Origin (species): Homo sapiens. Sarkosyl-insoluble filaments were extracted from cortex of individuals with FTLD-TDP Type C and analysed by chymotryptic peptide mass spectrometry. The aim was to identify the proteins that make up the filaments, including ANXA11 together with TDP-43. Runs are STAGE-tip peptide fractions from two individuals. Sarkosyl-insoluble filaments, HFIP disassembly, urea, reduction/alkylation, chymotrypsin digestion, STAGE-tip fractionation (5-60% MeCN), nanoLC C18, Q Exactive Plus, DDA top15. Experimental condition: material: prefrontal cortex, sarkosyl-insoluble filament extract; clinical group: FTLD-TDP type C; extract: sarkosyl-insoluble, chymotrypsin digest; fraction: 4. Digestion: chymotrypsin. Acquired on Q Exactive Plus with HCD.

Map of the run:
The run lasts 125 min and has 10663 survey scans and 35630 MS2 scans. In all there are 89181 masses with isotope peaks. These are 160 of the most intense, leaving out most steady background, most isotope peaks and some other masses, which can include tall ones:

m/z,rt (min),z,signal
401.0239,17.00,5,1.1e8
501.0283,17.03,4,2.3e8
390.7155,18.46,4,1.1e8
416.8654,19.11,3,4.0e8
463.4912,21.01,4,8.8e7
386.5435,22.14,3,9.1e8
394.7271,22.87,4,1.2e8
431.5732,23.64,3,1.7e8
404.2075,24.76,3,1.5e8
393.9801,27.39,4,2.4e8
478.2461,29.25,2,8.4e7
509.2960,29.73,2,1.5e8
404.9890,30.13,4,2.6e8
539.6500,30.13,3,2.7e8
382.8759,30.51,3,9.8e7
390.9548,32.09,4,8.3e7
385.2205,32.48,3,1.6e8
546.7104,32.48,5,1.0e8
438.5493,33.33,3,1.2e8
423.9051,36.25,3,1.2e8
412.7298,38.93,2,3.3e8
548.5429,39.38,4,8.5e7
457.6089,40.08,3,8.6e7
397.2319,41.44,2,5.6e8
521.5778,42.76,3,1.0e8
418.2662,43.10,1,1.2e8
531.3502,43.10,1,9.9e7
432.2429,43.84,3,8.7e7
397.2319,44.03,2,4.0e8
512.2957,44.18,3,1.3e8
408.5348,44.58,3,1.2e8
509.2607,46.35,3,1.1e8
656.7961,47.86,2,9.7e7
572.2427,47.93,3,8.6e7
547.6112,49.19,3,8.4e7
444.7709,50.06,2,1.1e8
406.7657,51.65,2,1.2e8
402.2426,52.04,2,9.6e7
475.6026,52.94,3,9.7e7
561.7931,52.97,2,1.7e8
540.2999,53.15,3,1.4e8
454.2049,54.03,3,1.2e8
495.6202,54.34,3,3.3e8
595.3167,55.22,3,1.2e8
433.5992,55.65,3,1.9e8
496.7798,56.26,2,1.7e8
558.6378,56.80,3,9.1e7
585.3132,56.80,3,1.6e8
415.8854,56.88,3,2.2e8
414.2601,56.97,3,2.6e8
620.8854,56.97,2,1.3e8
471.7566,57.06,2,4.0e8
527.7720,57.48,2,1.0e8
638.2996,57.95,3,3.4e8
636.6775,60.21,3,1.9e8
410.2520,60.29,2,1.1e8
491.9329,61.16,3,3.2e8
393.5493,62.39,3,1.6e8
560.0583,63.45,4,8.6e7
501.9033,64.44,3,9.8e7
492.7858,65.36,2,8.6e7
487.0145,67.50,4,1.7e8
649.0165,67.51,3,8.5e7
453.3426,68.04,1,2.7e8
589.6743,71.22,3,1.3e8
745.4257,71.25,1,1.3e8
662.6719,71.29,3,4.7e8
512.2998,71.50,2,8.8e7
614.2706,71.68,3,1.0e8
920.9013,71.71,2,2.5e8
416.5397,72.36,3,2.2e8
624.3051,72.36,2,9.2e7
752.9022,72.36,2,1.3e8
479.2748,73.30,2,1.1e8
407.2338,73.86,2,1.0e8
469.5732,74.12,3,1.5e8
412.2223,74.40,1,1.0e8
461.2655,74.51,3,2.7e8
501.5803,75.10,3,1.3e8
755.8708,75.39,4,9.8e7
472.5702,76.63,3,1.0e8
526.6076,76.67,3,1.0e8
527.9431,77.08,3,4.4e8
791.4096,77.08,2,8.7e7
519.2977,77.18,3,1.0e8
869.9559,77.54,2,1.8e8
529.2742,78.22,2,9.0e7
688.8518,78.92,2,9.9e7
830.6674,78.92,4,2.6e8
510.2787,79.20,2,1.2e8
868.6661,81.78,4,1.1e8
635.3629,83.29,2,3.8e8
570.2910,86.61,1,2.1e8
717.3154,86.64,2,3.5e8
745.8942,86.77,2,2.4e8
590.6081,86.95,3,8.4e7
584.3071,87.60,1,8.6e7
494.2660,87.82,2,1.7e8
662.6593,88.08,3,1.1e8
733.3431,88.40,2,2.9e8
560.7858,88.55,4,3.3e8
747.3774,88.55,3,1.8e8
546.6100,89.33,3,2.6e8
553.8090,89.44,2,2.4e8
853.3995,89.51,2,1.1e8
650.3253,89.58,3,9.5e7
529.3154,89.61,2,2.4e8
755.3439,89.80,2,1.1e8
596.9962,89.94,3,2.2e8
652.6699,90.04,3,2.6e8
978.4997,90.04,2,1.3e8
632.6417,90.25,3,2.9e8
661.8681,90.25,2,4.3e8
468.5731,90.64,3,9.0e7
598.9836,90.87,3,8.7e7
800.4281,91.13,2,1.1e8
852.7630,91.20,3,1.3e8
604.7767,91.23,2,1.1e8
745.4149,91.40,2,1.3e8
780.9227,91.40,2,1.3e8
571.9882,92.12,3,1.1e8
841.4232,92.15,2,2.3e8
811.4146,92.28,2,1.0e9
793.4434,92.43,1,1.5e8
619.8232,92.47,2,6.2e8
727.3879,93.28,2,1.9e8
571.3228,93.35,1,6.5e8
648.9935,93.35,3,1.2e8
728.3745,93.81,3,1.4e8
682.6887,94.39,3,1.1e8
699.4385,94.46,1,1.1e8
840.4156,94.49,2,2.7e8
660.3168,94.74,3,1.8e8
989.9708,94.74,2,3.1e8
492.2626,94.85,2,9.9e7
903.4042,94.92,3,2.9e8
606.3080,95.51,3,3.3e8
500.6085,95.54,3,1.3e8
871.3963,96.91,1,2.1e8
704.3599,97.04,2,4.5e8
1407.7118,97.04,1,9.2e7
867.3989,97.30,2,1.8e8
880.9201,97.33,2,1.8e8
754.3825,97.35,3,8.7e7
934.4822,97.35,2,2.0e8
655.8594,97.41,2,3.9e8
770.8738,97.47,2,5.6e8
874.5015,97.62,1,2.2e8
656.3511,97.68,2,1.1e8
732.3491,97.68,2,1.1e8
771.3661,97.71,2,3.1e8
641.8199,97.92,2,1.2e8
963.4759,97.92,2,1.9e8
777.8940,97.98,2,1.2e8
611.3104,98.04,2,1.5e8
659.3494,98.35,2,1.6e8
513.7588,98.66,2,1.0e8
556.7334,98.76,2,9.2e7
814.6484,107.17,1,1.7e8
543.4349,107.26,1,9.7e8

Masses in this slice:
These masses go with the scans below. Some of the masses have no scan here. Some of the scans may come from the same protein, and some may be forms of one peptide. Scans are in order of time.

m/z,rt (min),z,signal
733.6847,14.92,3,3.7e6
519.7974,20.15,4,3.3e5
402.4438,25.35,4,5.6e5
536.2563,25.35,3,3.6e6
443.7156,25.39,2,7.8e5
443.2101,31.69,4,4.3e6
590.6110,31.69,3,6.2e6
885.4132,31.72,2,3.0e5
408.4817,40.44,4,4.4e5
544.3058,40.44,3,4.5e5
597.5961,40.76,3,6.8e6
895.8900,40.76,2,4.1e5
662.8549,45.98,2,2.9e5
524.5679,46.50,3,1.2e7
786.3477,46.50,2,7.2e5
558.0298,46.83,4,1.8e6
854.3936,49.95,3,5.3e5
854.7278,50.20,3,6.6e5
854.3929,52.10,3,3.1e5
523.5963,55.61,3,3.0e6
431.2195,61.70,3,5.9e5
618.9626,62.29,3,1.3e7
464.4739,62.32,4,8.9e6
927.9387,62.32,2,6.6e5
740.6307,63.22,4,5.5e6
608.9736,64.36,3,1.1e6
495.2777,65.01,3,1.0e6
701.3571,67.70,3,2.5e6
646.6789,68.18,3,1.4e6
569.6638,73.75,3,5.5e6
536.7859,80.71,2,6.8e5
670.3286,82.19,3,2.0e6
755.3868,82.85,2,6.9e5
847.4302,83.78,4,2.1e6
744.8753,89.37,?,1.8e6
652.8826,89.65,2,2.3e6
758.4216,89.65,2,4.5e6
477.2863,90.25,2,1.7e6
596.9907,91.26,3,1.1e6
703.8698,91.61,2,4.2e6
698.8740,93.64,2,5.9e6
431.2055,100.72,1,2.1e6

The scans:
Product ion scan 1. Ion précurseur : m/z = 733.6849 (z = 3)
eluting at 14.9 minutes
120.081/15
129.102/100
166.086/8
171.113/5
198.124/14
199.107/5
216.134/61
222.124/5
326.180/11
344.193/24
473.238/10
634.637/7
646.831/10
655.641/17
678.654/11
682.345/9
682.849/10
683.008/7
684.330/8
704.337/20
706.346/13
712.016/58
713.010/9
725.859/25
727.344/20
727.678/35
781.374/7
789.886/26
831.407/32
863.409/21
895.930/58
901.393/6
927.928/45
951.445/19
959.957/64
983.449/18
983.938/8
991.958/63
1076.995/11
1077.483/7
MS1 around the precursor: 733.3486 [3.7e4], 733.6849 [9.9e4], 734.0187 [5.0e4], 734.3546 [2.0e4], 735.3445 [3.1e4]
Likeliest peptide: none found

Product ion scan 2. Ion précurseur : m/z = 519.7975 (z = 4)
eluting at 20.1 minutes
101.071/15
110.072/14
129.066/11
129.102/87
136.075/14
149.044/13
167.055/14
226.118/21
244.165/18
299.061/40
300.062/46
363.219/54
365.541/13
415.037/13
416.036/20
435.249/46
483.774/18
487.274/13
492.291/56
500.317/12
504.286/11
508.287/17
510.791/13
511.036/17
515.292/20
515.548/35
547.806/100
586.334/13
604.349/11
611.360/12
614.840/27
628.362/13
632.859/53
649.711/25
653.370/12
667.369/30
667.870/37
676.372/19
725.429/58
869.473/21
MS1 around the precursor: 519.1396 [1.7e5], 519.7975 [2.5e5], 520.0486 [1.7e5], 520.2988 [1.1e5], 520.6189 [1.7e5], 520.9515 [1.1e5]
Likeliest peptide: KRRGELEPQLGSPQQKPK
Probability correct: 90%
Protein: von Willebrand factor A domain-containing protein 8 (VWA8, A3KMH1)
Peaks accounted for: imm. Q 101.071; y1-H2O 129.102; internal PQ 226.118; y2 244.165; y6++ 363.219; b9+++ 365.541; b7++ 435.249; b8++ 483.774; y4 500.317; parent-H2O++++ 515.292; parent-NH3++++ 515.548; b9++ 547.806; b10++ 604.349; y5-NH3 611.360; b11++ 632.859; b12-H2O++ 667.369; b12-NH3++ 667.870; b12++ 676.372; y6 725.429; y8 869.473

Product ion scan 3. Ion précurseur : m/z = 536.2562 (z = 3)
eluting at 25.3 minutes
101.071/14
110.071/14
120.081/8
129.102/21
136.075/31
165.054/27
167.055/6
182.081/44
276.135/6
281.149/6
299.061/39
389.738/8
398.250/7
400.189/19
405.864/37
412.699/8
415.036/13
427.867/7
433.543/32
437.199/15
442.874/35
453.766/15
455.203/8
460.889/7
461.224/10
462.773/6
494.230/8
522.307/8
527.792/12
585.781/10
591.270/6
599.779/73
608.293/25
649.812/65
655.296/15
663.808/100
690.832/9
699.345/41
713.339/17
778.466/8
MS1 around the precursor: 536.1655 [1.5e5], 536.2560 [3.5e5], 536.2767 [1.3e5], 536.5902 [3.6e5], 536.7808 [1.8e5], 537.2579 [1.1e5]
Likeliest peptide: RENMHRYPNQVY
Probability correct: 99%
Protein: Major prion protein (PRNP, P04156)
Peaks accounted for: imm. Q 101.071; imm. H 110.071; imm. Y 136.075; y1 182.081; y2 281.149; b3 400.189; b6++ 412.699; b7++ 494.230; b9-NH3++ 591.270; b9++ 599.779; b10-NH3++ 655.296; b10++ 663.808; b11++ 713.339

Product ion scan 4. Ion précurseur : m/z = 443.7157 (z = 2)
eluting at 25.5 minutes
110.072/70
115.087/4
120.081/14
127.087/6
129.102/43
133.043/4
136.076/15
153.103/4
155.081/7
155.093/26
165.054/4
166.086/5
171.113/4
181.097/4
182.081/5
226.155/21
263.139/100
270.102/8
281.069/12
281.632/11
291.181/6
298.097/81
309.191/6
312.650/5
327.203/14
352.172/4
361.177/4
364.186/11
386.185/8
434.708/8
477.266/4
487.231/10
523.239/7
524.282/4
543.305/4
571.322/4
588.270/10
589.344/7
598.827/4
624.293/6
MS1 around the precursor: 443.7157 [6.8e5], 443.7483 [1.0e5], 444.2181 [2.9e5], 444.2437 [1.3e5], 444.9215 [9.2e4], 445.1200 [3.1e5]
Likeliest peptide: not identified

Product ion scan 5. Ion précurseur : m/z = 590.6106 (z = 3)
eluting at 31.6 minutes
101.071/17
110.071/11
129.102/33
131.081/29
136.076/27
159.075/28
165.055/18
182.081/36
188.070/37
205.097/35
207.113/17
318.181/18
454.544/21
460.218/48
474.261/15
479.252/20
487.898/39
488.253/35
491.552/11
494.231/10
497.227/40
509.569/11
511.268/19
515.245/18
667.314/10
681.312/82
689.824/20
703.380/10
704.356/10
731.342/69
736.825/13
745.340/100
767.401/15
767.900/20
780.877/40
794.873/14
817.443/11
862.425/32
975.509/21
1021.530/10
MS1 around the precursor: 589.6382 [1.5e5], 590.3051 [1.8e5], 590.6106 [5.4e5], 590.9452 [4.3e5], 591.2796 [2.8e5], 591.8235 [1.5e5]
Relative to scan 3, this peptide measures about 163.06 Da heavier. Recurring here: that scan's y1. Moved by the same mass, divided by the ion's charge: that scan's b6++ to 494.231 (b7++ here), b9++ to 681.312 (b10++ here), b10++ to 745.340 (b11++ here), b11++ to 794.873 (b12++ here).
Likeliest peptide: YRENMHRYPNQVY
Probability correct: 90%
Protein: Major prion protein (PRNP, P04156)
Peaks accounted for: imm. Q 101.071; imm. H 110.071; imm. Y 136.076; y1 182.081; b7++ 494.231; b10++ 681.312; b11-NH3++ 736.825; b11++ 745.340; b12++ 794.873

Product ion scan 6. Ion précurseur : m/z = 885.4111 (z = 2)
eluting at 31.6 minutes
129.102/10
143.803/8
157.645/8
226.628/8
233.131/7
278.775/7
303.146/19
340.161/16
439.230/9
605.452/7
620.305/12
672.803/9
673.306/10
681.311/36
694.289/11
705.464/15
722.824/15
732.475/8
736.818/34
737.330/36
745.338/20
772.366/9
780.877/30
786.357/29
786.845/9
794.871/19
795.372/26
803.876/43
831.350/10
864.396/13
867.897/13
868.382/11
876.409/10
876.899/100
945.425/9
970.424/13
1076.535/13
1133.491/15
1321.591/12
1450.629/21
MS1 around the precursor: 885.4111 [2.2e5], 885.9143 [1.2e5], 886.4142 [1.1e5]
The same neutral mass as scan 5, at another charge and at about the same time. The peaks in common include scan 5's b10++, b11++ and b12++.
Likeliest peptide: YRENMHRYPNQVY
Probability correct: 99%
Protein: Major prion protein (PRNP, P04156)
Peaks accounted for: b2-NH3 303.146; internal PNQ 340.161; internal PNQV 439.230; y5 620.305; b10-NH3++ 672.803; b10-NH3++ M+1 673.306; b10++ 681.311; b5 694.289; b11-NH3++ 736.818; b11++ 745.338; b12-NH3++ 786.357; b12++ 794.871; y12-NH3++ 795.372; y12++ 803.876; b6 831.350; parent-H2O++ 876.409; parent-NH3++ 876.899; b7-NH3 970.424; y8 1076.535; b8-NH3 1133.491; y10 1321.591; y11 1450.629

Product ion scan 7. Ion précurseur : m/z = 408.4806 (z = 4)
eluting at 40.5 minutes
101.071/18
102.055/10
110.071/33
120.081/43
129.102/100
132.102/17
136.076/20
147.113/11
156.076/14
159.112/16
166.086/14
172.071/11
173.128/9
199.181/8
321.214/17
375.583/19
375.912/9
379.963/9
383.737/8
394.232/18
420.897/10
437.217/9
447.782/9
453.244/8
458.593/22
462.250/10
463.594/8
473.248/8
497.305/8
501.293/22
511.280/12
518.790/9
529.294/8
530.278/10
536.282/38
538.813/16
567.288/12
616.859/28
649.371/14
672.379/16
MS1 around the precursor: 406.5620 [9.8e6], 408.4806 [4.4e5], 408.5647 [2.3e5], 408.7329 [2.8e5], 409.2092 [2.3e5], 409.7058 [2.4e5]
Likeliest peptide: VGNQGVGKNKIVDRF
Probability correct: 99%
Protein: von Willebrand factor A domain-containing protein 8 (VWA8, A3KMH1)
Peaks accounted for: imm. Q 101.071; imm. F 120.081; a2 129.102; y1 166.086; internal GN 172.071; y3 437.217; y8-H2O++ 501.293; y14+++ 511.280; y4 536.282; y9++ 538.813; y11++ 616.859; y5 649.371; y12-NH3++ 672.379

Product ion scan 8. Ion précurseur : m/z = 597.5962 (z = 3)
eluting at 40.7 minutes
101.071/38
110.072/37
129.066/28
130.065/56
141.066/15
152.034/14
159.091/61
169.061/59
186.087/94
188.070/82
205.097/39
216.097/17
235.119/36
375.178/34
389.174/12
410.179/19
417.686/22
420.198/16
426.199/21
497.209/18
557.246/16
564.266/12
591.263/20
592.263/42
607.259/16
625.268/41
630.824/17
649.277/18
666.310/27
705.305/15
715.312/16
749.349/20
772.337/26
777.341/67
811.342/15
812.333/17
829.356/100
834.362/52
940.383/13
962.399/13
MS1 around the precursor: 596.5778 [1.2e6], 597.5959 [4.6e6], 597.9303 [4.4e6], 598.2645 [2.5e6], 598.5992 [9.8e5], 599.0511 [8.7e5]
Likeliest peptide: GQPHGGGWGQGGGTHSQW
Probability correct: 99%
Protein: Major prion protein (PRNP, P04156)
Peaks accounted for: imm. Q 101.071; imm. H 110.072; imm. W 159.091; b2-NH3 169.061; b2 186.087; y1 205.097; internal SQ 216.097; internal PH 235.119; b8++ 389.174; b9++ 417.686; b4 420.198; y4 557.246; b7 591.263; internal PHGGGW 592.263; y6 715.312; a8 749.349; y7 772.337; b8 777.341; y8-H2O 811.342; y8-NH3 812.333; y8 829.356; b9 834.362; y9-NH3 940.383

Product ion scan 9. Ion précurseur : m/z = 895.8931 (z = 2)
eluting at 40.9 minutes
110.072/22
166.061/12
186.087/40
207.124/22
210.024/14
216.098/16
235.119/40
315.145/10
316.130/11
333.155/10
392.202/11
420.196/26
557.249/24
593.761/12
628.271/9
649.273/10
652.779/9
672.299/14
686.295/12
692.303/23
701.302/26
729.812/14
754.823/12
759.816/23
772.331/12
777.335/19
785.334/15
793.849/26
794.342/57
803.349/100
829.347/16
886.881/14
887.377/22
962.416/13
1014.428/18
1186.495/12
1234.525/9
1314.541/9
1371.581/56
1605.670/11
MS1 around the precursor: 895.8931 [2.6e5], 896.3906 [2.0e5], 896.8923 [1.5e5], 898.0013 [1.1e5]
The same neutral mass as scan 8, at another charge and at about the same time. The peaks in common include that scan's b2, b4, b8, y4, y7 and y8.
Likeliest peptide: GQPHGGGWGQGGGTHSQW
Probability correct: 99%
Protein: Major prion protein (PRNP, P04156)
Peaks accounted for: imm. H 110.072; b2 186.087; internal PH-CO 207.124; internal SQ 216.098; internal PH 235.119; y2-H2O 315.145; y2-NH3 316.130; y2 333.155; a4 392.202; b4 420.196; y4 557.249; y13-NH3++ 649.273; b15++ 686.295; b16++ 729.812; y15++ 754.823; y7 772.331; b8 777.335; b17-NH3++ 785.334; b17++ 793.849; y16-H2O++ 794.342; y16++ 803.349; y8 829.347; parent-H2O++ 886.881; parent-NH3++ 887.377; b10 962.416; y10 1014.428; b14 1234.525; y13 1314.541; b15 1371.581; y16 1605.670

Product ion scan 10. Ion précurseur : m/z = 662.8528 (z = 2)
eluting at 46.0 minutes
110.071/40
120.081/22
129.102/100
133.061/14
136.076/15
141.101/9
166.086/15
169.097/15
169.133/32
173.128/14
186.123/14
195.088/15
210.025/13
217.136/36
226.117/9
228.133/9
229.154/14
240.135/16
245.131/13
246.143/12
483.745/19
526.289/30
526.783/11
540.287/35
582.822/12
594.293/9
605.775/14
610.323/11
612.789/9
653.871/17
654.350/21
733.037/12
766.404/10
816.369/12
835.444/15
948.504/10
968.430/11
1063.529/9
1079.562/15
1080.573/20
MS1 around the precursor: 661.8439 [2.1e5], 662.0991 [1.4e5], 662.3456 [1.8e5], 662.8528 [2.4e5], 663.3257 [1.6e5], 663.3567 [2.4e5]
Likeliest peptide: LMGKEGVHGGLIN
Probability correct: 90%
Protein: Profilin-1 (PFN1, P07737)
Peaks accounted for: imm. H 110.071; y1 133.061; a2 217.136; y2-H2O 228.133; b2 245.131; y2 246.143; b10++ 483.745; b11++ 540.287; y6 610.323; parent-NH3++ 654.350; b11 1079.562; y11 1080.573

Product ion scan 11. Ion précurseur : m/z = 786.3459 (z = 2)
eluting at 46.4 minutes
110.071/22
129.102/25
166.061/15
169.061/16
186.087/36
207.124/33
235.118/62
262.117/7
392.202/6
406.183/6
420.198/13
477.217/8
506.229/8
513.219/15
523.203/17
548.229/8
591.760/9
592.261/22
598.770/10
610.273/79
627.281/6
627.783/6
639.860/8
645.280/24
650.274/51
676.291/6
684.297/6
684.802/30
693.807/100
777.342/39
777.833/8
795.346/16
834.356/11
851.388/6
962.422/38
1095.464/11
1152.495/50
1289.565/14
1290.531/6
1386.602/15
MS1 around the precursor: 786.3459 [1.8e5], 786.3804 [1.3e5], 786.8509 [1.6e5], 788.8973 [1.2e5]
Likeliest peptide: GQPHGGGWGQPHGGGW
Probability correct: 99%
Protein: Major prion protein (PRNP, P04156)
Peaks accounted for: imm. H 110.071; b2-NH3 169.061; b2 186.087; internal PH-CO 207.124; internal PH 235.118; y2 262.117; a4 392.202; internal PHGGG 406.183; b4 420.198; b5 477.217; y5 513.219; internal PHGGGW 592.261; b12++ 598.770; y6 610.273; b13++ 627.281; b13++ M+1 627.783; y13++ 645.280; b15++ 684.297; y14++ 693.807; b8 777.342; parent-NH3++ 777.833; y8 795.346; b9 834.356; b10 962.422; y11 1095.464; y12 1152.495; y13 1289.565; y14 1386.602

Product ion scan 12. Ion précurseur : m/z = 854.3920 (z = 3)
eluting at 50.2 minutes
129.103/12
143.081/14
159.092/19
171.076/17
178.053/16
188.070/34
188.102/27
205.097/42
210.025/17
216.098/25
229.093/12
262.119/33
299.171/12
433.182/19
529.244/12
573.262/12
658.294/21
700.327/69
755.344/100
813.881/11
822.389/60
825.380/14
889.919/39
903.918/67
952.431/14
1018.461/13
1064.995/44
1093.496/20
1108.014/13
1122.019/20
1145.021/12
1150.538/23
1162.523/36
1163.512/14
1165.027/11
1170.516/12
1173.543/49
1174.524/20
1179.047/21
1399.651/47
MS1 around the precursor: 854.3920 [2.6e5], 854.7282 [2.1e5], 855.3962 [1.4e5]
Likeliest peptide: NTGGSRYPGQGSPGGNRYPPQGGGGW
Probability correct: 90%
Protein: Major prion protein (PRNP, P04156)
Peaks accounted for: imm. W 159.092; a2 188.102; y1 205.097; b2 216.098; internal GGN 229.093; y2 262.119; y5 433.182; b11-H2O++ 529.244; y7 658.294; y14++ 700.327; y8 755.344; b17-NH3++ 813.881; b17++ 822.389; b18++ 903.918; b19++ 952.431; b10 1018.461; b21++ 1064.995; b22++ 1093.496; y22-NH3++ 1108.014; b23++ 1122.019; y23++ 1145.021; b24++ 1150.538; b12 1162.523; y24-NH3++ 1165.027; b25-NH3++ 1170.516; y24++ 1173.543; b25++ 1179.047; y14 1399.651

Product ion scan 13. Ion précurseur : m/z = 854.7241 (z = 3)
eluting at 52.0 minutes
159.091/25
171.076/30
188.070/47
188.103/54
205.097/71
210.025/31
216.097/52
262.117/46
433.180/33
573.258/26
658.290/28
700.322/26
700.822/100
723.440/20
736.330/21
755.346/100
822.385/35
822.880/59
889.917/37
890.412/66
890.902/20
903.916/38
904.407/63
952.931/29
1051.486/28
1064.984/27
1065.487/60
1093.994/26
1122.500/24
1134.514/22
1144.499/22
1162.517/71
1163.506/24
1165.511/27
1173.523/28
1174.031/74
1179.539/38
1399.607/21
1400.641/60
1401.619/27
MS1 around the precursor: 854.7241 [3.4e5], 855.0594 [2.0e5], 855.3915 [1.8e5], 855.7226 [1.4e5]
Against scan 12, this peptide measures about 1.00 Da heavier. Shared peaks include scan 12's b2, b12, y1, y2, y5, y7 and y8. Moved by the same mass, divided by the ion's charge: that scan's b17++ to 822.880, b18++ to 904.407, b19++ to 952.931, b21++ to 1065.487, b22++ to 1093.994.
Likeliest peptide: NTGGSRYPGQGSPGGN[Deamidated]RYPPQGGGGW
Probability correct: 80%
Protein: Major prion protein (PRNP, P04156), if the peptide is right
Peaks accounted for: imm. W 159.091; a2 188.103; y1 205.097; b2 216.097; y2 262.117; y5 433.180; b12-NH3++ 573.258; y7 658.290; y14++ 700.822; b7 736.330; y8 755.346; b17++ 822.880; b9 890.412; b18++ 904.407; b19++ 952.931; y21-NH3++ 1064.984; b21++ 1065.487; b22++ 1093.994; b23++ 1122.500; b12-H2O 1144.499; b12 1162.517; y24-NH3++ 1165.511; y24++ 1174.031; b25++ 1179.539; y14 1400.641

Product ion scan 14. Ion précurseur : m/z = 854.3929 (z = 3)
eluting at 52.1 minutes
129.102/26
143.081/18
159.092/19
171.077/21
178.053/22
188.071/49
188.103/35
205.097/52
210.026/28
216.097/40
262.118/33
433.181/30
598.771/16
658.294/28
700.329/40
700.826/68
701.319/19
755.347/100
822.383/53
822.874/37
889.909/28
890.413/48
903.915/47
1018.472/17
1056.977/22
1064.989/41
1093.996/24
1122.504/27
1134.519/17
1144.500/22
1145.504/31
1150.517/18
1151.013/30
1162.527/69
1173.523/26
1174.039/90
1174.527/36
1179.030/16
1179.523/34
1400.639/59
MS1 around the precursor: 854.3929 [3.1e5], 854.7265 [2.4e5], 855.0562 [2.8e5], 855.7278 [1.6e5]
Same precursor as scan 12, but 2 min later. Recurring here: scan 12's b25++, y1, y2, y5, y7, y8, y14++ and y24++.
Likeliest peptide: NTGGSRYPGQGSPGGNRYPPQGGGGW
Probability correct: 90%
Protein: Major prion protein (PRNP, P04156)
Peaks accounted for: imm. W 159.092; a2 188.103; y1 205.097; b2 216.097; y2 262.118; y5 433.181; y7 658.294; y14++ 700.329; y14++ M+1 700.826; y8 755.347; b17++ 822.383; b9 890.413; b18++ 903.915; b10 1018.472; b21++ 1064.989; b12-H2O 1144.500; b12-NH3 1145.504; b24++ 1150.517; b24++ M+1 1151.013; b12 1162.527; y24++ 1173.523; b25++ 1179.030; b25++ M+1 1179.523

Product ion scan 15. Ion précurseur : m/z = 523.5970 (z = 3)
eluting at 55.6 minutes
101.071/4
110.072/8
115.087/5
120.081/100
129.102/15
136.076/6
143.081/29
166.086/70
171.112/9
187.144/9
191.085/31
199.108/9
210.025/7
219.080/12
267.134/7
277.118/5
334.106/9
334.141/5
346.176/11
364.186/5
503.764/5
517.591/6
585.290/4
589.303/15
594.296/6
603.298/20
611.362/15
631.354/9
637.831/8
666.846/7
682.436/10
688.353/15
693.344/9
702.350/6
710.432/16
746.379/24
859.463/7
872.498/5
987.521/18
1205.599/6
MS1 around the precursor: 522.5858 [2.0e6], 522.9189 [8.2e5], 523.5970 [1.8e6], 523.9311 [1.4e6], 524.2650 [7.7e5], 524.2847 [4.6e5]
Likeliest peptide: SMDLRTKSTGGAPTF
Probability correct: 90%
Protein: Profilin-1 (PFN1, P07737)
Peaks accounted for: imm. F 120.081; y1 166.086; internal PT-CO 171.112; a2 191.085; internal PT 199.108; b2 219.080; y2 267.134; b3 334.106; y3-H2O 346.176; y3 364.186; parent-H2O+++ 517.591; b12-H2O++ 594.296; y13-H2O++ 666.846; b14-H2O++ 693.344; b14++ 702.350; b12 1205.599
Likely also present: VRQLNVIDNQRTL (3+), giving b5 611.362; y5 631.354; b6 710.432; y6 746.379; y7 859.463

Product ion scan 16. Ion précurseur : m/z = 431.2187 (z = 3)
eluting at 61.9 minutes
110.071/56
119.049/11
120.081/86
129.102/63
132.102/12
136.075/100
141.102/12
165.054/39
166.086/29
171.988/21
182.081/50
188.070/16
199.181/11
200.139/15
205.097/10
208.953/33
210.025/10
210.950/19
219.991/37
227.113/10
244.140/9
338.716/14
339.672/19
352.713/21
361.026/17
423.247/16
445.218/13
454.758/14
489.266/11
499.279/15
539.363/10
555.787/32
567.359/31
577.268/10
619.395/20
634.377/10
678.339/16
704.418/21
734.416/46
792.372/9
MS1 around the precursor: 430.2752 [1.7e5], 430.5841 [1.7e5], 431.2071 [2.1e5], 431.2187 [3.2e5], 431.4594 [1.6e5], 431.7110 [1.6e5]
Likeliest peptide: SRPIIHFGSDY
Probability correct: 99%
Protein: Major prion protein (PRNP, P04156)
Peaks accounted for: imm. H 110.071; imm. F 120.081; imm. Y 136.075; y1 182.081; internal FG 205.097; b2-NH3 227.113; b2 244.140; b6++ 352.713; b8++ 454.758; b9-H2O++ 489.266; a5 539.363; b10++ 555.787; b5 567.359; b6 704.418

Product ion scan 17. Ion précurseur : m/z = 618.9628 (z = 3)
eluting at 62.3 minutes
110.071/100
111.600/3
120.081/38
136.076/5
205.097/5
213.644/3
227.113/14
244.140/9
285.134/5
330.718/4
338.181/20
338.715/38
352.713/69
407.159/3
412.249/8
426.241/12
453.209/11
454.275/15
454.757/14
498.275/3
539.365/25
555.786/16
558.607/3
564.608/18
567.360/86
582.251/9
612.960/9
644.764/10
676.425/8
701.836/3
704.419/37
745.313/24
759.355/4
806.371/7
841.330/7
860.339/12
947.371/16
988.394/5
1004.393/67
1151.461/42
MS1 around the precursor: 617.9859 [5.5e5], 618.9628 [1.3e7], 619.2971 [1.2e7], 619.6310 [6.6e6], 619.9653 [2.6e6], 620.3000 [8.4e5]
Against scan 16, this peptide measures about 563.23 Da heavier. Recurring here: scan 16's b2, b5, b6, b6++, b8++ and b10++. Shifted by that mass: scan 16's y1 to 745.313 (y5 here).
Likeliest peptide: SRPIIHFGSDYEDRY
Probability correct: 99%
Protein: Major prion protein (PRNP, P04156)
Peaks accounted for: imm. H 110.071; imm. F 120.081; imm. Y 136.076; internal FG 205.097; b2-NH3 227.113; b2 244.140; internal HF 285.134; y2 338.181; b6++ 352.713; y3 453.209; b4 454.275; b8++ 454.757; b9++ 498.275; a5 539.365; b10++ 555.786; b5 567.360; y4 582.251; parent-H2O+++ 612.960; y10++ 644.764; a6 676.425; b12++ 701.836; b6 704.419; y5 745.313; b13++ 759.355; y13++ 806.371; y6 860.339; y7 947.371; y8 1004.393; y9 1151.461

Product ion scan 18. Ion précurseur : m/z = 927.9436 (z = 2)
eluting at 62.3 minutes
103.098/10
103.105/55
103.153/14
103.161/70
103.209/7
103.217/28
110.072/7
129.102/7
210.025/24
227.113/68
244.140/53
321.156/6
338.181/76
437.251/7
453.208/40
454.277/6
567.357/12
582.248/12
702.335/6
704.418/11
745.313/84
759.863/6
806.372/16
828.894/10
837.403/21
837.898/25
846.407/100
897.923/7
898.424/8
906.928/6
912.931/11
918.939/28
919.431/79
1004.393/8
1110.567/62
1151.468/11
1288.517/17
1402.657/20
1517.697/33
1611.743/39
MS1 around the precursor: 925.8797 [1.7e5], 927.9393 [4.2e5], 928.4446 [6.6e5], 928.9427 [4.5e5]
Same neutral mass as scan 17, in a different charge state and at about the same time. Recurring here: that scan's b6, y2, y3, y4, y5, y8, y9 and y13++.
Likeliest peptide: SRPIIHFGSDYEDRY
Probability correct: 99%
Protein: Major prion protein (PRNP, P04156)
Peaks accounted for: imm. H 110.072; b2-NH3 227.113; b2 244.140; y2-NH3 321.156; y2 338.181; b4-NH3 437.251; y3 453.208; b4 454.277; b5 567.357; y4 582.248; b6 704.418; y5 745.313; y13++ 806.372; b14-NH3++ 828.894; b14++ 837.403; b14++ M+1 837.898; parent-H2O++ 918.939; parent-NH3++ 919.431; y8 1004.393; b10 1110.567; y9 1151.468; y10 1288.517; b13 1517.697; y13 1611.743

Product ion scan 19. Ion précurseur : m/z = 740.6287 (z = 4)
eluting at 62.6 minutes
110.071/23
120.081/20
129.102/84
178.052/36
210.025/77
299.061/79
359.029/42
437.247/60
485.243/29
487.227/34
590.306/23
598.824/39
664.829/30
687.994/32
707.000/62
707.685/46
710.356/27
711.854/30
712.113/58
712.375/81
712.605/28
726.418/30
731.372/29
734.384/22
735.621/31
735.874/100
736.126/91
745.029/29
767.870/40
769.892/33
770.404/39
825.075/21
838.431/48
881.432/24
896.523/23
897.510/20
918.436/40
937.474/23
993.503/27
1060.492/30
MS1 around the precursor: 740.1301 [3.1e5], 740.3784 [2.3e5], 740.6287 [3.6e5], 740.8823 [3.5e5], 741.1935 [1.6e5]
Likeliest peptide: no peptide assigned

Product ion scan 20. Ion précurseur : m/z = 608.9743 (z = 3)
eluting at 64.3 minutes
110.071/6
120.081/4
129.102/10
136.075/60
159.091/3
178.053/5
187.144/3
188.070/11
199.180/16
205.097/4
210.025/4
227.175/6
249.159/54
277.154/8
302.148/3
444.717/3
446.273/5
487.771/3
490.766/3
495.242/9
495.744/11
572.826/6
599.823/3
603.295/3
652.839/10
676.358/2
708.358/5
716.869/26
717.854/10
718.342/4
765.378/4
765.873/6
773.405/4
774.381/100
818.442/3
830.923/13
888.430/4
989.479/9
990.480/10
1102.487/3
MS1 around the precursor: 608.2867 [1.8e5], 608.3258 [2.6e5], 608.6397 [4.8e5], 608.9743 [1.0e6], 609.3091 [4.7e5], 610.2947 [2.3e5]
Likeliest peptide: YIDQC[Carbamidomethyl]AVRAATEGRTL selected as M+1
Probability correct: 99%
Protein: von Willebrand factor A domain-containing protein 8 (VWA8, A3KMH1)
Peaks accounted for: imm. Y 136.075; a2 249.159; b2 277.154; y4 446.273; y9++ 487.771; y11++ 572.826; y12++ 652.839; y6 676.358; y13-NH3++ 708.358; y13++ 716.869; b13++ 718.342; y14-H2O++ 765.378; y14-NH3++ 765.873; y14++ 774.381; y8 818.442; y15++ 830.923

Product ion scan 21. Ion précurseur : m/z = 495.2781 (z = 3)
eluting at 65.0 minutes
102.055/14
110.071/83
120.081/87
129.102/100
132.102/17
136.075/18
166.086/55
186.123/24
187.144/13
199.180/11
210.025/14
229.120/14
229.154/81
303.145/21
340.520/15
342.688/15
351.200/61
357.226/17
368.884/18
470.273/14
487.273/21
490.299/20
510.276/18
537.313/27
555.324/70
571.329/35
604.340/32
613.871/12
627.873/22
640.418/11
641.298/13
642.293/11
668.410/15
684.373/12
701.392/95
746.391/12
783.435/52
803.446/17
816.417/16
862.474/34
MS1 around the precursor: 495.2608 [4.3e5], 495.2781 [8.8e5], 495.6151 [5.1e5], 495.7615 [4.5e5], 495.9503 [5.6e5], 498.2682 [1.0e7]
Likeliest peptide: SRLPTIDPNTRTL
Probability correct: 99%
Protein: GTP-binding protein 4 (GTPBP4, Q9BZE4)
Peaks accounted for: y1 132.102; y3-H2O++ 186.123; internal ID 229.120; y6-NH3++ 342.688; y6++ 351.200; b3 357.226; y4 490.299; b5-H2O 537.313; b5 555.324; y5 604.340; b6 668.410; y6-NH3 684.373; y6 701.392; b7 783.435; y7 816.417; b8-H2O 862.474

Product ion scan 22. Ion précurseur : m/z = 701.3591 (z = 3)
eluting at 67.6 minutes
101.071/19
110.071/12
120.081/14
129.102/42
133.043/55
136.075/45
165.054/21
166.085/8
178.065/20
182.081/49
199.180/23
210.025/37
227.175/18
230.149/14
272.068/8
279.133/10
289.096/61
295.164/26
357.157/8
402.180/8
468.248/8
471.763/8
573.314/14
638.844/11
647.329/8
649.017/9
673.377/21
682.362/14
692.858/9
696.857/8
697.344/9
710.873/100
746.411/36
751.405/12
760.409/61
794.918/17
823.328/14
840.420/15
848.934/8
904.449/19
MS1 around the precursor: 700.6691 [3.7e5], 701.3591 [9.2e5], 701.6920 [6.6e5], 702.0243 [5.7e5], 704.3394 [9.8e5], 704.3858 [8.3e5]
Likeliest peptide: LLTKPAHIESEGSGVC[Carbamidomethyl]QLY
Probability correct: 90%
Protein: von Willebrand factor A domain-containing protein 8 (VWA8, A3KMH1)
Peaks accounted for: imm. Q 101.071; imm. H 110.071; imm. C(cam) 133.043; imm. Y 136.075; y1 182.081; a2 199.180; b2 227.175; internal TK 230.149; internal C[Carbamidomethyl]Q 289.096; y2 295.164; internal C[Carbamidomethyl]QL 402.180; b12++ 638.844; b13++ 682.362; b14++ 710.873; b15-H2O++ 751.405; b15++ 760.409; b16++ 840.420; b17++ 904.449

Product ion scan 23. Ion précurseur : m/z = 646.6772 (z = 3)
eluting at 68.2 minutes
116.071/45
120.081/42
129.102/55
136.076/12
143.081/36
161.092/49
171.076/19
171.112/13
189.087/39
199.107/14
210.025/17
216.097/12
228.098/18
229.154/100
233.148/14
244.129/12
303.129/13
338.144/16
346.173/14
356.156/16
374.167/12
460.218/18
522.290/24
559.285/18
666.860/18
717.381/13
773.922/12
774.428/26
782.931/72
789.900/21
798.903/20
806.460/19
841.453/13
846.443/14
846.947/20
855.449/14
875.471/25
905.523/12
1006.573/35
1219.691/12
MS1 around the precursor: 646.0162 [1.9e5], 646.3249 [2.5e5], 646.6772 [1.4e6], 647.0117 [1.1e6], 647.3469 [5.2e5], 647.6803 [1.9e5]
Likeliest peptide: STGGAPTFNVTVTKTDKTL
Probability correct: 99%
Protein: Profilin-1 (PFN1, P07737)
Peaks accounted for: imm. F 120.081; a2 161.092; b2-H2O 171.076; internal PT-CO 171.112; b2 189.087; internal PT 199.107; internal TGG 216.097; b3-H2O 228.098; y2 233.148; internal DK 244.129; b4 303.129; a5 346.173; b5-H2O 356.156; b5 374.167; internal PTFN 460.218; internal PTFNV 559.285; y14-H2O++ 773.922; y14-NH3++ 774.428; y14++ 782.931; y7 806.460; y17++ 875.471; y8 905.523; y9 1006.573; y11 1219.691

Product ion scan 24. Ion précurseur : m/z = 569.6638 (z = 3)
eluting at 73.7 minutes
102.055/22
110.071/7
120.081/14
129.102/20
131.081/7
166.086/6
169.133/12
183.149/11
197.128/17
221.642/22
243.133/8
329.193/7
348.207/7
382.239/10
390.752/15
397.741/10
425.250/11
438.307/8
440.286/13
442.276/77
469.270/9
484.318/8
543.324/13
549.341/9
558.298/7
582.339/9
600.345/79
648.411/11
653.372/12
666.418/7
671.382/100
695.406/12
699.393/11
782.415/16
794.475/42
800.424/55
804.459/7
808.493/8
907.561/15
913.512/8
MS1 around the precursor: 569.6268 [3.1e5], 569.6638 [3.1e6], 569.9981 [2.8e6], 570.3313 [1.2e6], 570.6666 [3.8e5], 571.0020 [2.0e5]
Likeliest peptide: VPIKVEQIEAGTPGRL
Probability correct: 99%
Protein: Thioredoxin reductase 1, cytoplasmic (TXNRD1, Q16881)
Peaks accounted for: imm. E 102.055; a2 169.133; b2 197.128; y4++ 221.642; internal IE 243.133; b7++ 397.741; y4-NH3 425.250; b4 438.307; y4 442.276; y5 543.324; y6-H2O 582.339; y6 600.345; b6-H2O 648.411; y7-H2O 653.372; b6 666.418; y7 671.382; internal PIKVEQ 695.406; y13++ 699.393; y8-H2O 782.415; b7 794.475; y8 800.424; y15++ 804.459; b8 907.561; y9 913.512

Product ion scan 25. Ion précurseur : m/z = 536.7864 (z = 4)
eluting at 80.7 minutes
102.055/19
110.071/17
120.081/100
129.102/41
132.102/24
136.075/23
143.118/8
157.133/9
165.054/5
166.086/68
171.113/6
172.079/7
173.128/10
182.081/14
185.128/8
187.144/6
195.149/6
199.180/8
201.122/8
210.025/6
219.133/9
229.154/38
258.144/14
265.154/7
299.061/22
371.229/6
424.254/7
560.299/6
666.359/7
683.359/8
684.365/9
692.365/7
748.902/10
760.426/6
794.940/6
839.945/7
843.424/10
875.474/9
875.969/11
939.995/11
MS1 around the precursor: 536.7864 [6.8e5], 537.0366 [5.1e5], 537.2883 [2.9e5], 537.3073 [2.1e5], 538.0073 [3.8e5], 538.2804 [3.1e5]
Likeliest peptide: TKKQLDSTIGIHPVC[Carbamidomethyl]AEVF selected as M+1
Probability correct: 60%
Could also be: TVLSVAGLSAERC[Carbamidomethyl]LAVC[Carbamidomethyl]QPL (10%)
More than one sequence is compatible with the scan.
Protein: Thioredoxin reductase 1, cytoplasmic (TXNRD1, Q16881), if the peptide is right
Fragments explained for the leading candidate: imm. E 102.055; imm. H 110.071; imm. F 120.081; y1 166.086; b3-NH3++ 171.113; y2 265.154; b15+++ 560.299; b15++ 839.945; b16++ 875.474; b16++ M+1 875.969; b17++ 939.995

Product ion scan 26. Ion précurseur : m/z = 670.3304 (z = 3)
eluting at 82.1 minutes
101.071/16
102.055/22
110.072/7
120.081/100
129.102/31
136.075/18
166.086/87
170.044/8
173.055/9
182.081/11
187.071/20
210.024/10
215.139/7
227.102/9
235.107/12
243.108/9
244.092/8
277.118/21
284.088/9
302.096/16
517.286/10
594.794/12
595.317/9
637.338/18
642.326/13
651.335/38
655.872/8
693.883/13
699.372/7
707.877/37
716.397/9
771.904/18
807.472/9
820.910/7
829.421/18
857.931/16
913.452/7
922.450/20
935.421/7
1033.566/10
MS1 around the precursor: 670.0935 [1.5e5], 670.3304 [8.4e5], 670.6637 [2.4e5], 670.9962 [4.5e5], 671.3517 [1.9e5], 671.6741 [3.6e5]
Likeliest peptide: GGQKC[Carbamidomethyl]SVIRDSLLQDGEF
Probability correct: 90%
Protein: Profilin-1 (PFN1, P07737)
Peaks accounted for: imm. Q 101.071; imm. E 102.055; imm. F 120.081; y1 166.086; internal DG 173.055; internal GE 187.071; b3 243.108; internal QD 244.092; y2-H2O 277.118; internal DGE-H2O 284.088; internal DGE 302.096; b11++ 594.794; b12-H2O++ 642.326; b12++ 651.335; b13++ 707.877; b14++ 771.904; b15-NH3++ 820.910; b15++ 829.421; b16++ 857.931; b17-H2O++ 913.452; b17++ 922.450

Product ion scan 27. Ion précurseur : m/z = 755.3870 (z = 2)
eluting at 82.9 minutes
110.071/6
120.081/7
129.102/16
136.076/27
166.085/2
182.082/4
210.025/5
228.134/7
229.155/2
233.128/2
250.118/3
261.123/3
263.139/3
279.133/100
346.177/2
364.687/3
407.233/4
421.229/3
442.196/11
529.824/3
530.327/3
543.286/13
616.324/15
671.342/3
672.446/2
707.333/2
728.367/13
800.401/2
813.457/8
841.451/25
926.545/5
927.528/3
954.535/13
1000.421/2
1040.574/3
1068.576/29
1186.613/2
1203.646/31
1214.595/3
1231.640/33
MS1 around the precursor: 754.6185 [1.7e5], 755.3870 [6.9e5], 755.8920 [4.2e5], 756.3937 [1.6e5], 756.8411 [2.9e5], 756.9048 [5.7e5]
Likeliest peptide: RSLADQGIINYPY
Probability correct: 99%
Protein: von Willebrand factor A domain-containing protein 8 (VWA8, A3KMH1)
Peaks accounted for: imm. Y 136.076; y1 182.082; internal IN 228.134; y2-H2O 261.123; y2 279.133; b7++ 364.687; b8++ 421.229; y3 442.196; b5 543.286; b11++ 616.324; b6 671.342; b7 728.367; a8 813.457; b8 841.451; a9 926.545; b9 954.535; b10 1068.576; a11 1203.646; b11 1231.640

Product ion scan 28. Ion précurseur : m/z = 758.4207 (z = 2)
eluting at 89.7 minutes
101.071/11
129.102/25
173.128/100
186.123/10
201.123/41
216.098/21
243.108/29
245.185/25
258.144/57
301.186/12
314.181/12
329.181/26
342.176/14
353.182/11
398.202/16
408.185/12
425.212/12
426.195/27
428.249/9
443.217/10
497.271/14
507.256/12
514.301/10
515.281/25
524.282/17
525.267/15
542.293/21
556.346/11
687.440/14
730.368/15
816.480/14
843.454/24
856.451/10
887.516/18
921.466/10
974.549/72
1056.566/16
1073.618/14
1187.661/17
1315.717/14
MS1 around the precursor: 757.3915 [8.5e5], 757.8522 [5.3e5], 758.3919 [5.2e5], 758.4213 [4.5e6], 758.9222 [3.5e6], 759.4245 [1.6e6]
Likeliest peptide: SIGANVSAEKVSQLL
Probability correct: 99%
Protein: von Willebrand factor A domain-containing protein 8 (VWA8, A3KMH1)
Peaks accounted for: imm. Q 101.071; a2 173.128; b2 201.123; internal SQ 216.098; internal GAN 243.108; y2 245.185; b3 258.144; a4 301.186; b4 329.181; internal GANV 342.176; b5-H2O 425.212; b5-NH3 426.195; internal AEKV 428.249; b6-H2O 524.282; b6-NH3 525.267; b6 542.293; y6 687.440; y7 816.480; y8 887.516; y9 974.549; b11 1056.566; y10 1073.618; y11 1187.661; y13 1315.717

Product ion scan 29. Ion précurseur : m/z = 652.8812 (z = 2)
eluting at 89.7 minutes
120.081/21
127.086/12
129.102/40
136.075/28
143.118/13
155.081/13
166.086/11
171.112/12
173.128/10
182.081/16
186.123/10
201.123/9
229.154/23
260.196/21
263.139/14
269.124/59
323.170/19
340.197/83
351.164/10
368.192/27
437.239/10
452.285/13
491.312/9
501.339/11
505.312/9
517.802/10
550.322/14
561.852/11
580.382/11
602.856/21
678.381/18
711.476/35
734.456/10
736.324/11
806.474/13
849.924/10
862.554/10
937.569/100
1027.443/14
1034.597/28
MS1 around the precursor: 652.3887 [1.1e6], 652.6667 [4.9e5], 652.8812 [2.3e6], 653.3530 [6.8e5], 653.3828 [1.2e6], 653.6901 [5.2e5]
Likeliest peptide: GPNVPEPILQKL
Probability correct: 99%
Protein: von Willebrand factor A domain-containing protein 8 (VWA8, A3KMH1)
Peaks accounted for: a2 127.086; b2 155.081; y2 260.196; b3 269.124; a4 340.197; b4-NH3 351.164; b4 368.192; internal PEPI 437.239; internal PILQ 452.285; y4 501.339; internal PEPIL 550.322; internal PILQK 580.382; internal PEPILQ 678.381; y6 711.476; y8 937.569

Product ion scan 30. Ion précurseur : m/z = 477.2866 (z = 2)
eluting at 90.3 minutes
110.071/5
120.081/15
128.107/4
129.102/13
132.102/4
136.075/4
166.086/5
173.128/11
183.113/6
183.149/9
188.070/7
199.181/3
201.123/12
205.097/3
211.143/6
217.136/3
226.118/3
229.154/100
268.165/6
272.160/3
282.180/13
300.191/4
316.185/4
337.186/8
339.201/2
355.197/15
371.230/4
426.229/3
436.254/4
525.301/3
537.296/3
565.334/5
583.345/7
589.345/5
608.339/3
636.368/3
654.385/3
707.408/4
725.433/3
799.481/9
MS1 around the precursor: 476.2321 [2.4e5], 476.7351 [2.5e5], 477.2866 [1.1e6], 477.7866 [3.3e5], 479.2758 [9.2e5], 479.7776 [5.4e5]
Likeliest peptide: VTVAPLGSPL
Probability correct: 99%
Protein: von Willebrand factor A domain-containing protein 8 (VWA8, A3KMH1)
Peaks accounted for: y1 132.102; a2 173.128; b2-H2O 183.113; b2 201.123; y2-H2O 211.143; y2 229.154; internal VAP 268.165; internal TVA 272.160; b3-H2O 282.180; b3 300.191; y3 316.185; internal APLG 339.201; y4-H2O 355.197; b4 371.230; y6-H2O 565.334; y6 583.345; y7-H2O 636.368; y7 654.385; b8-H2O 707.408

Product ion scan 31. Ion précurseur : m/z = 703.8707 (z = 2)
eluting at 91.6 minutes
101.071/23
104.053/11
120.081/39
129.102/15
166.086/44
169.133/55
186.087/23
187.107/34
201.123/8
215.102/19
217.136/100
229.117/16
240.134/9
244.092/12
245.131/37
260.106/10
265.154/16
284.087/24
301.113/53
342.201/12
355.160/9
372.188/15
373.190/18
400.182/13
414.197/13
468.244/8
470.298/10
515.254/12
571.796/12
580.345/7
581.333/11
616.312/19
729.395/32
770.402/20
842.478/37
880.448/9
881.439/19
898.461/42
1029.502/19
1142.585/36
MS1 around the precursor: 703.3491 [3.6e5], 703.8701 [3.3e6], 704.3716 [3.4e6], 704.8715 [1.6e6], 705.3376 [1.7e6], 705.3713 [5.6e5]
Likeliest peptide: IMQKDLLGQDVF
Probability correct: 99%
Protein: von Willebrand factor A domain-containing protein 8 (VWA8, A3KMH1)
Peaks accounted for: imm. Q 101.071; imm. M 104.053; imm. F 120.081; y1 166.086; internal GQ 186.087; internal DV-CO 187.107; internal DL-CO 201.123; internal DV 215.102; a2 217.136; internal DL 229.117; internal QD 244.092; b2 245.131; internal MQ 260.106; y2 265.154; internal GQD 301.113; internal DLL 342.201; internal QKD 372.188; b3 373.190; internal GQDV 400.182; internal LGQD 414.197; internal KDLL 470.298; b10++ 571.796; b5 616.312; b6 729.395; b7 842.478; b10 1142.585

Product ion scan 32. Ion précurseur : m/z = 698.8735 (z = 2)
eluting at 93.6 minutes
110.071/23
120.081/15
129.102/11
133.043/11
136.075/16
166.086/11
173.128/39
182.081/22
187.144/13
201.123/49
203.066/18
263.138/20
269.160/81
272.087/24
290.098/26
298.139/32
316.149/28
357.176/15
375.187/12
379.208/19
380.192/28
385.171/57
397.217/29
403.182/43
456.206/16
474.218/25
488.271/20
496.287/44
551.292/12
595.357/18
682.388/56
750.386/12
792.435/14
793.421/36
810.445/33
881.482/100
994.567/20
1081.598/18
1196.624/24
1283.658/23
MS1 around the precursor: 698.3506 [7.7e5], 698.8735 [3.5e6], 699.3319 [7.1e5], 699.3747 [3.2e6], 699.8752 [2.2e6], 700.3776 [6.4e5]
Likeliest peptide: ISDSLAQSVVQHL
Probability correct: 99%
Protein: von Willebrand factor A domain-containing protein 8 (VWA8, A3KMH1)
Peaks accounted for: imm. H 110.071; a2 173.128; b2 201.123; internal SD 203.066; y2 269.160; internal SDS-H2O 272.087; internal SDS 290.098; b3-H2O 298.139; b3 316.149; a4 375.187; y3-H2O 379.208; y3-NH3 380.192; b4-H2O 385.171; y3 397.217; b4 403.182; y4 496.287; y5 595.357; y6 682.388; y7-H2O 792.435; y7-NH3 793.421; y7 810.445; y8 881.482; y9 994.567; y10 1081.598; y11 1196.624; y12 1283.658

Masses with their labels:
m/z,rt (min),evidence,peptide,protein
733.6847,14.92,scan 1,no label,-
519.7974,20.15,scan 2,KRRGELEPQLGSPQQKPK,VWA8
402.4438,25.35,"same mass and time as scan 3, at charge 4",RENMHRYPNQVY,PRNP
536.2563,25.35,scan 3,RENMHRYPNQVY,PRNP
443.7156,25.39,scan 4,no label,-
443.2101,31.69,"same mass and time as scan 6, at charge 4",YRENMHRYPNQVY,PRNP
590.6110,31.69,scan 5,YRENMHRYPNQVY,PRNP
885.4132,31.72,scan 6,YRENMHRYPNQVY,PRNP
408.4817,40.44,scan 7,VGNQGVGKNKIVDRF,VWA8
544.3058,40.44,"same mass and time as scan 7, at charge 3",VGNQGVGKNKIVDRF,VWA8
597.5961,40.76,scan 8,GQPHGGGWGQGGGTHSQW,PRNP
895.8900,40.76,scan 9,GQPHGGGWGQGGGTHSQW,PRNP
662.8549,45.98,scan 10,LMGKEGVHGGLIN,PFN1
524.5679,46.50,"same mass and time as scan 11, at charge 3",GQPHGGGWGQPHGGGW,PRNP
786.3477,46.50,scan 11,GQPHGGGWGQPHGGGW,PRNP
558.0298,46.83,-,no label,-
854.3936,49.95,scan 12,NTGGSRYPGQGSPGGNRYPPQGGGGW,PRNP
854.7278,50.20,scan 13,NTGGSRYPGQGSPGGN[Deamidated]RYPPQGGGGW (uncertain),"PRNP, if the peptide is right"
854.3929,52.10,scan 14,NTGGSRYPGQGSPGGNRYPPQGGGGW,PRNP
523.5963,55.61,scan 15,SMDLRTKSTGGAPTF,PFN1
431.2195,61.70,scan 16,SRPIIHFGSDY,PRNP
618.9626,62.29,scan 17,SRPIIHFGSDYEDRY,PRNP
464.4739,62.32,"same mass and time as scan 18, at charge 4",SRPIIHFGSDYEDRY,PRNP
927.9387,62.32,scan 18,SRPIIHFGSDYEDRY,PRNP
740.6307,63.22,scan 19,no label,-
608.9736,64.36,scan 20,YIDQC[Carbamidomethyl]AVRAATEGRTL selected as M+1,VWA8
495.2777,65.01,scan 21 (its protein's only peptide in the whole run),SRLPTIDPNTRTL,GTPBP4 (rests on one peptide)
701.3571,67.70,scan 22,LLTKPAHIESEGSGVC[Carbamidomethyl]QLY,VWA8
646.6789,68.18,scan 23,STGGAPTFNVTVTKTDKTL,PFN1
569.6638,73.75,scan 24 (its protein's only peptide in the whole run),VPIKVEQIEAGTPGRL,TXNRD1 (rests on one peptide)
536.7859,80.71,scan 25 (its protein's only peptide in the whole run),TKKQLDSTIGIHPVC[Carbamidomethyl]AEVF selected as M+1 (uncertain),"TXNRD1, if the peptide is right (rests on one peptide)"
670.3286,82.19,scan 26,GGQKC[Carbamidomethyl]SVIRDSLLQDGEF,PFN1
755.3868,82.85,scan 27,RSLADQGIINYPY,VWA8
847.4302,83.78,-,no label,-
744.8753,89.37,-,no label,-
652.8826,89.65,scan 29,GPNVPEPILQKL,VWA8
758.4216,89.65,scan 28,SIGANVSAEKVSQLL,VWA8
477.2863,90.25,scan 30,VTVAPLGSPL,VWA8
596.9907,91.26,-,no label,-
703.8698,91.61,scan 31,IMQKDLLGQDVF,VWA8
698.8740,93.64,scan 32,ISDSLAQSVVQHL,VWA8
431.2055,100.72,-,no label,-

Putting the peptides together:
- Scans 2, 7, 20, 22, 27, 28, 29, 30, 31 and 32: 10 peptides of von Willebrand factor A domain-containing protein 8 (VWA8, A3KMH1). These scans cover residues 81-93, 96-107, 158-173, 280-294, 780-794, 944-955, 963-975, 1169-1178, 1292-1310 and 1696-1713 of its 1905 residues.
- Scans 3, 5, 6, 8, 9, 11, 12, 14, 16, 17 and 18: 7 peptides of Major prion protein (PRNP, P04156). These scans cover residues 32-73, 82-99 and 135-162 of its 253 residues. Scan 13 may belong here too.
- Scans 10, 15, 23 and 26: 4 peptides of Profilin-1 (PFN1, P07737). These scans cover residues 67-110 and 113-125 of its 140 residues.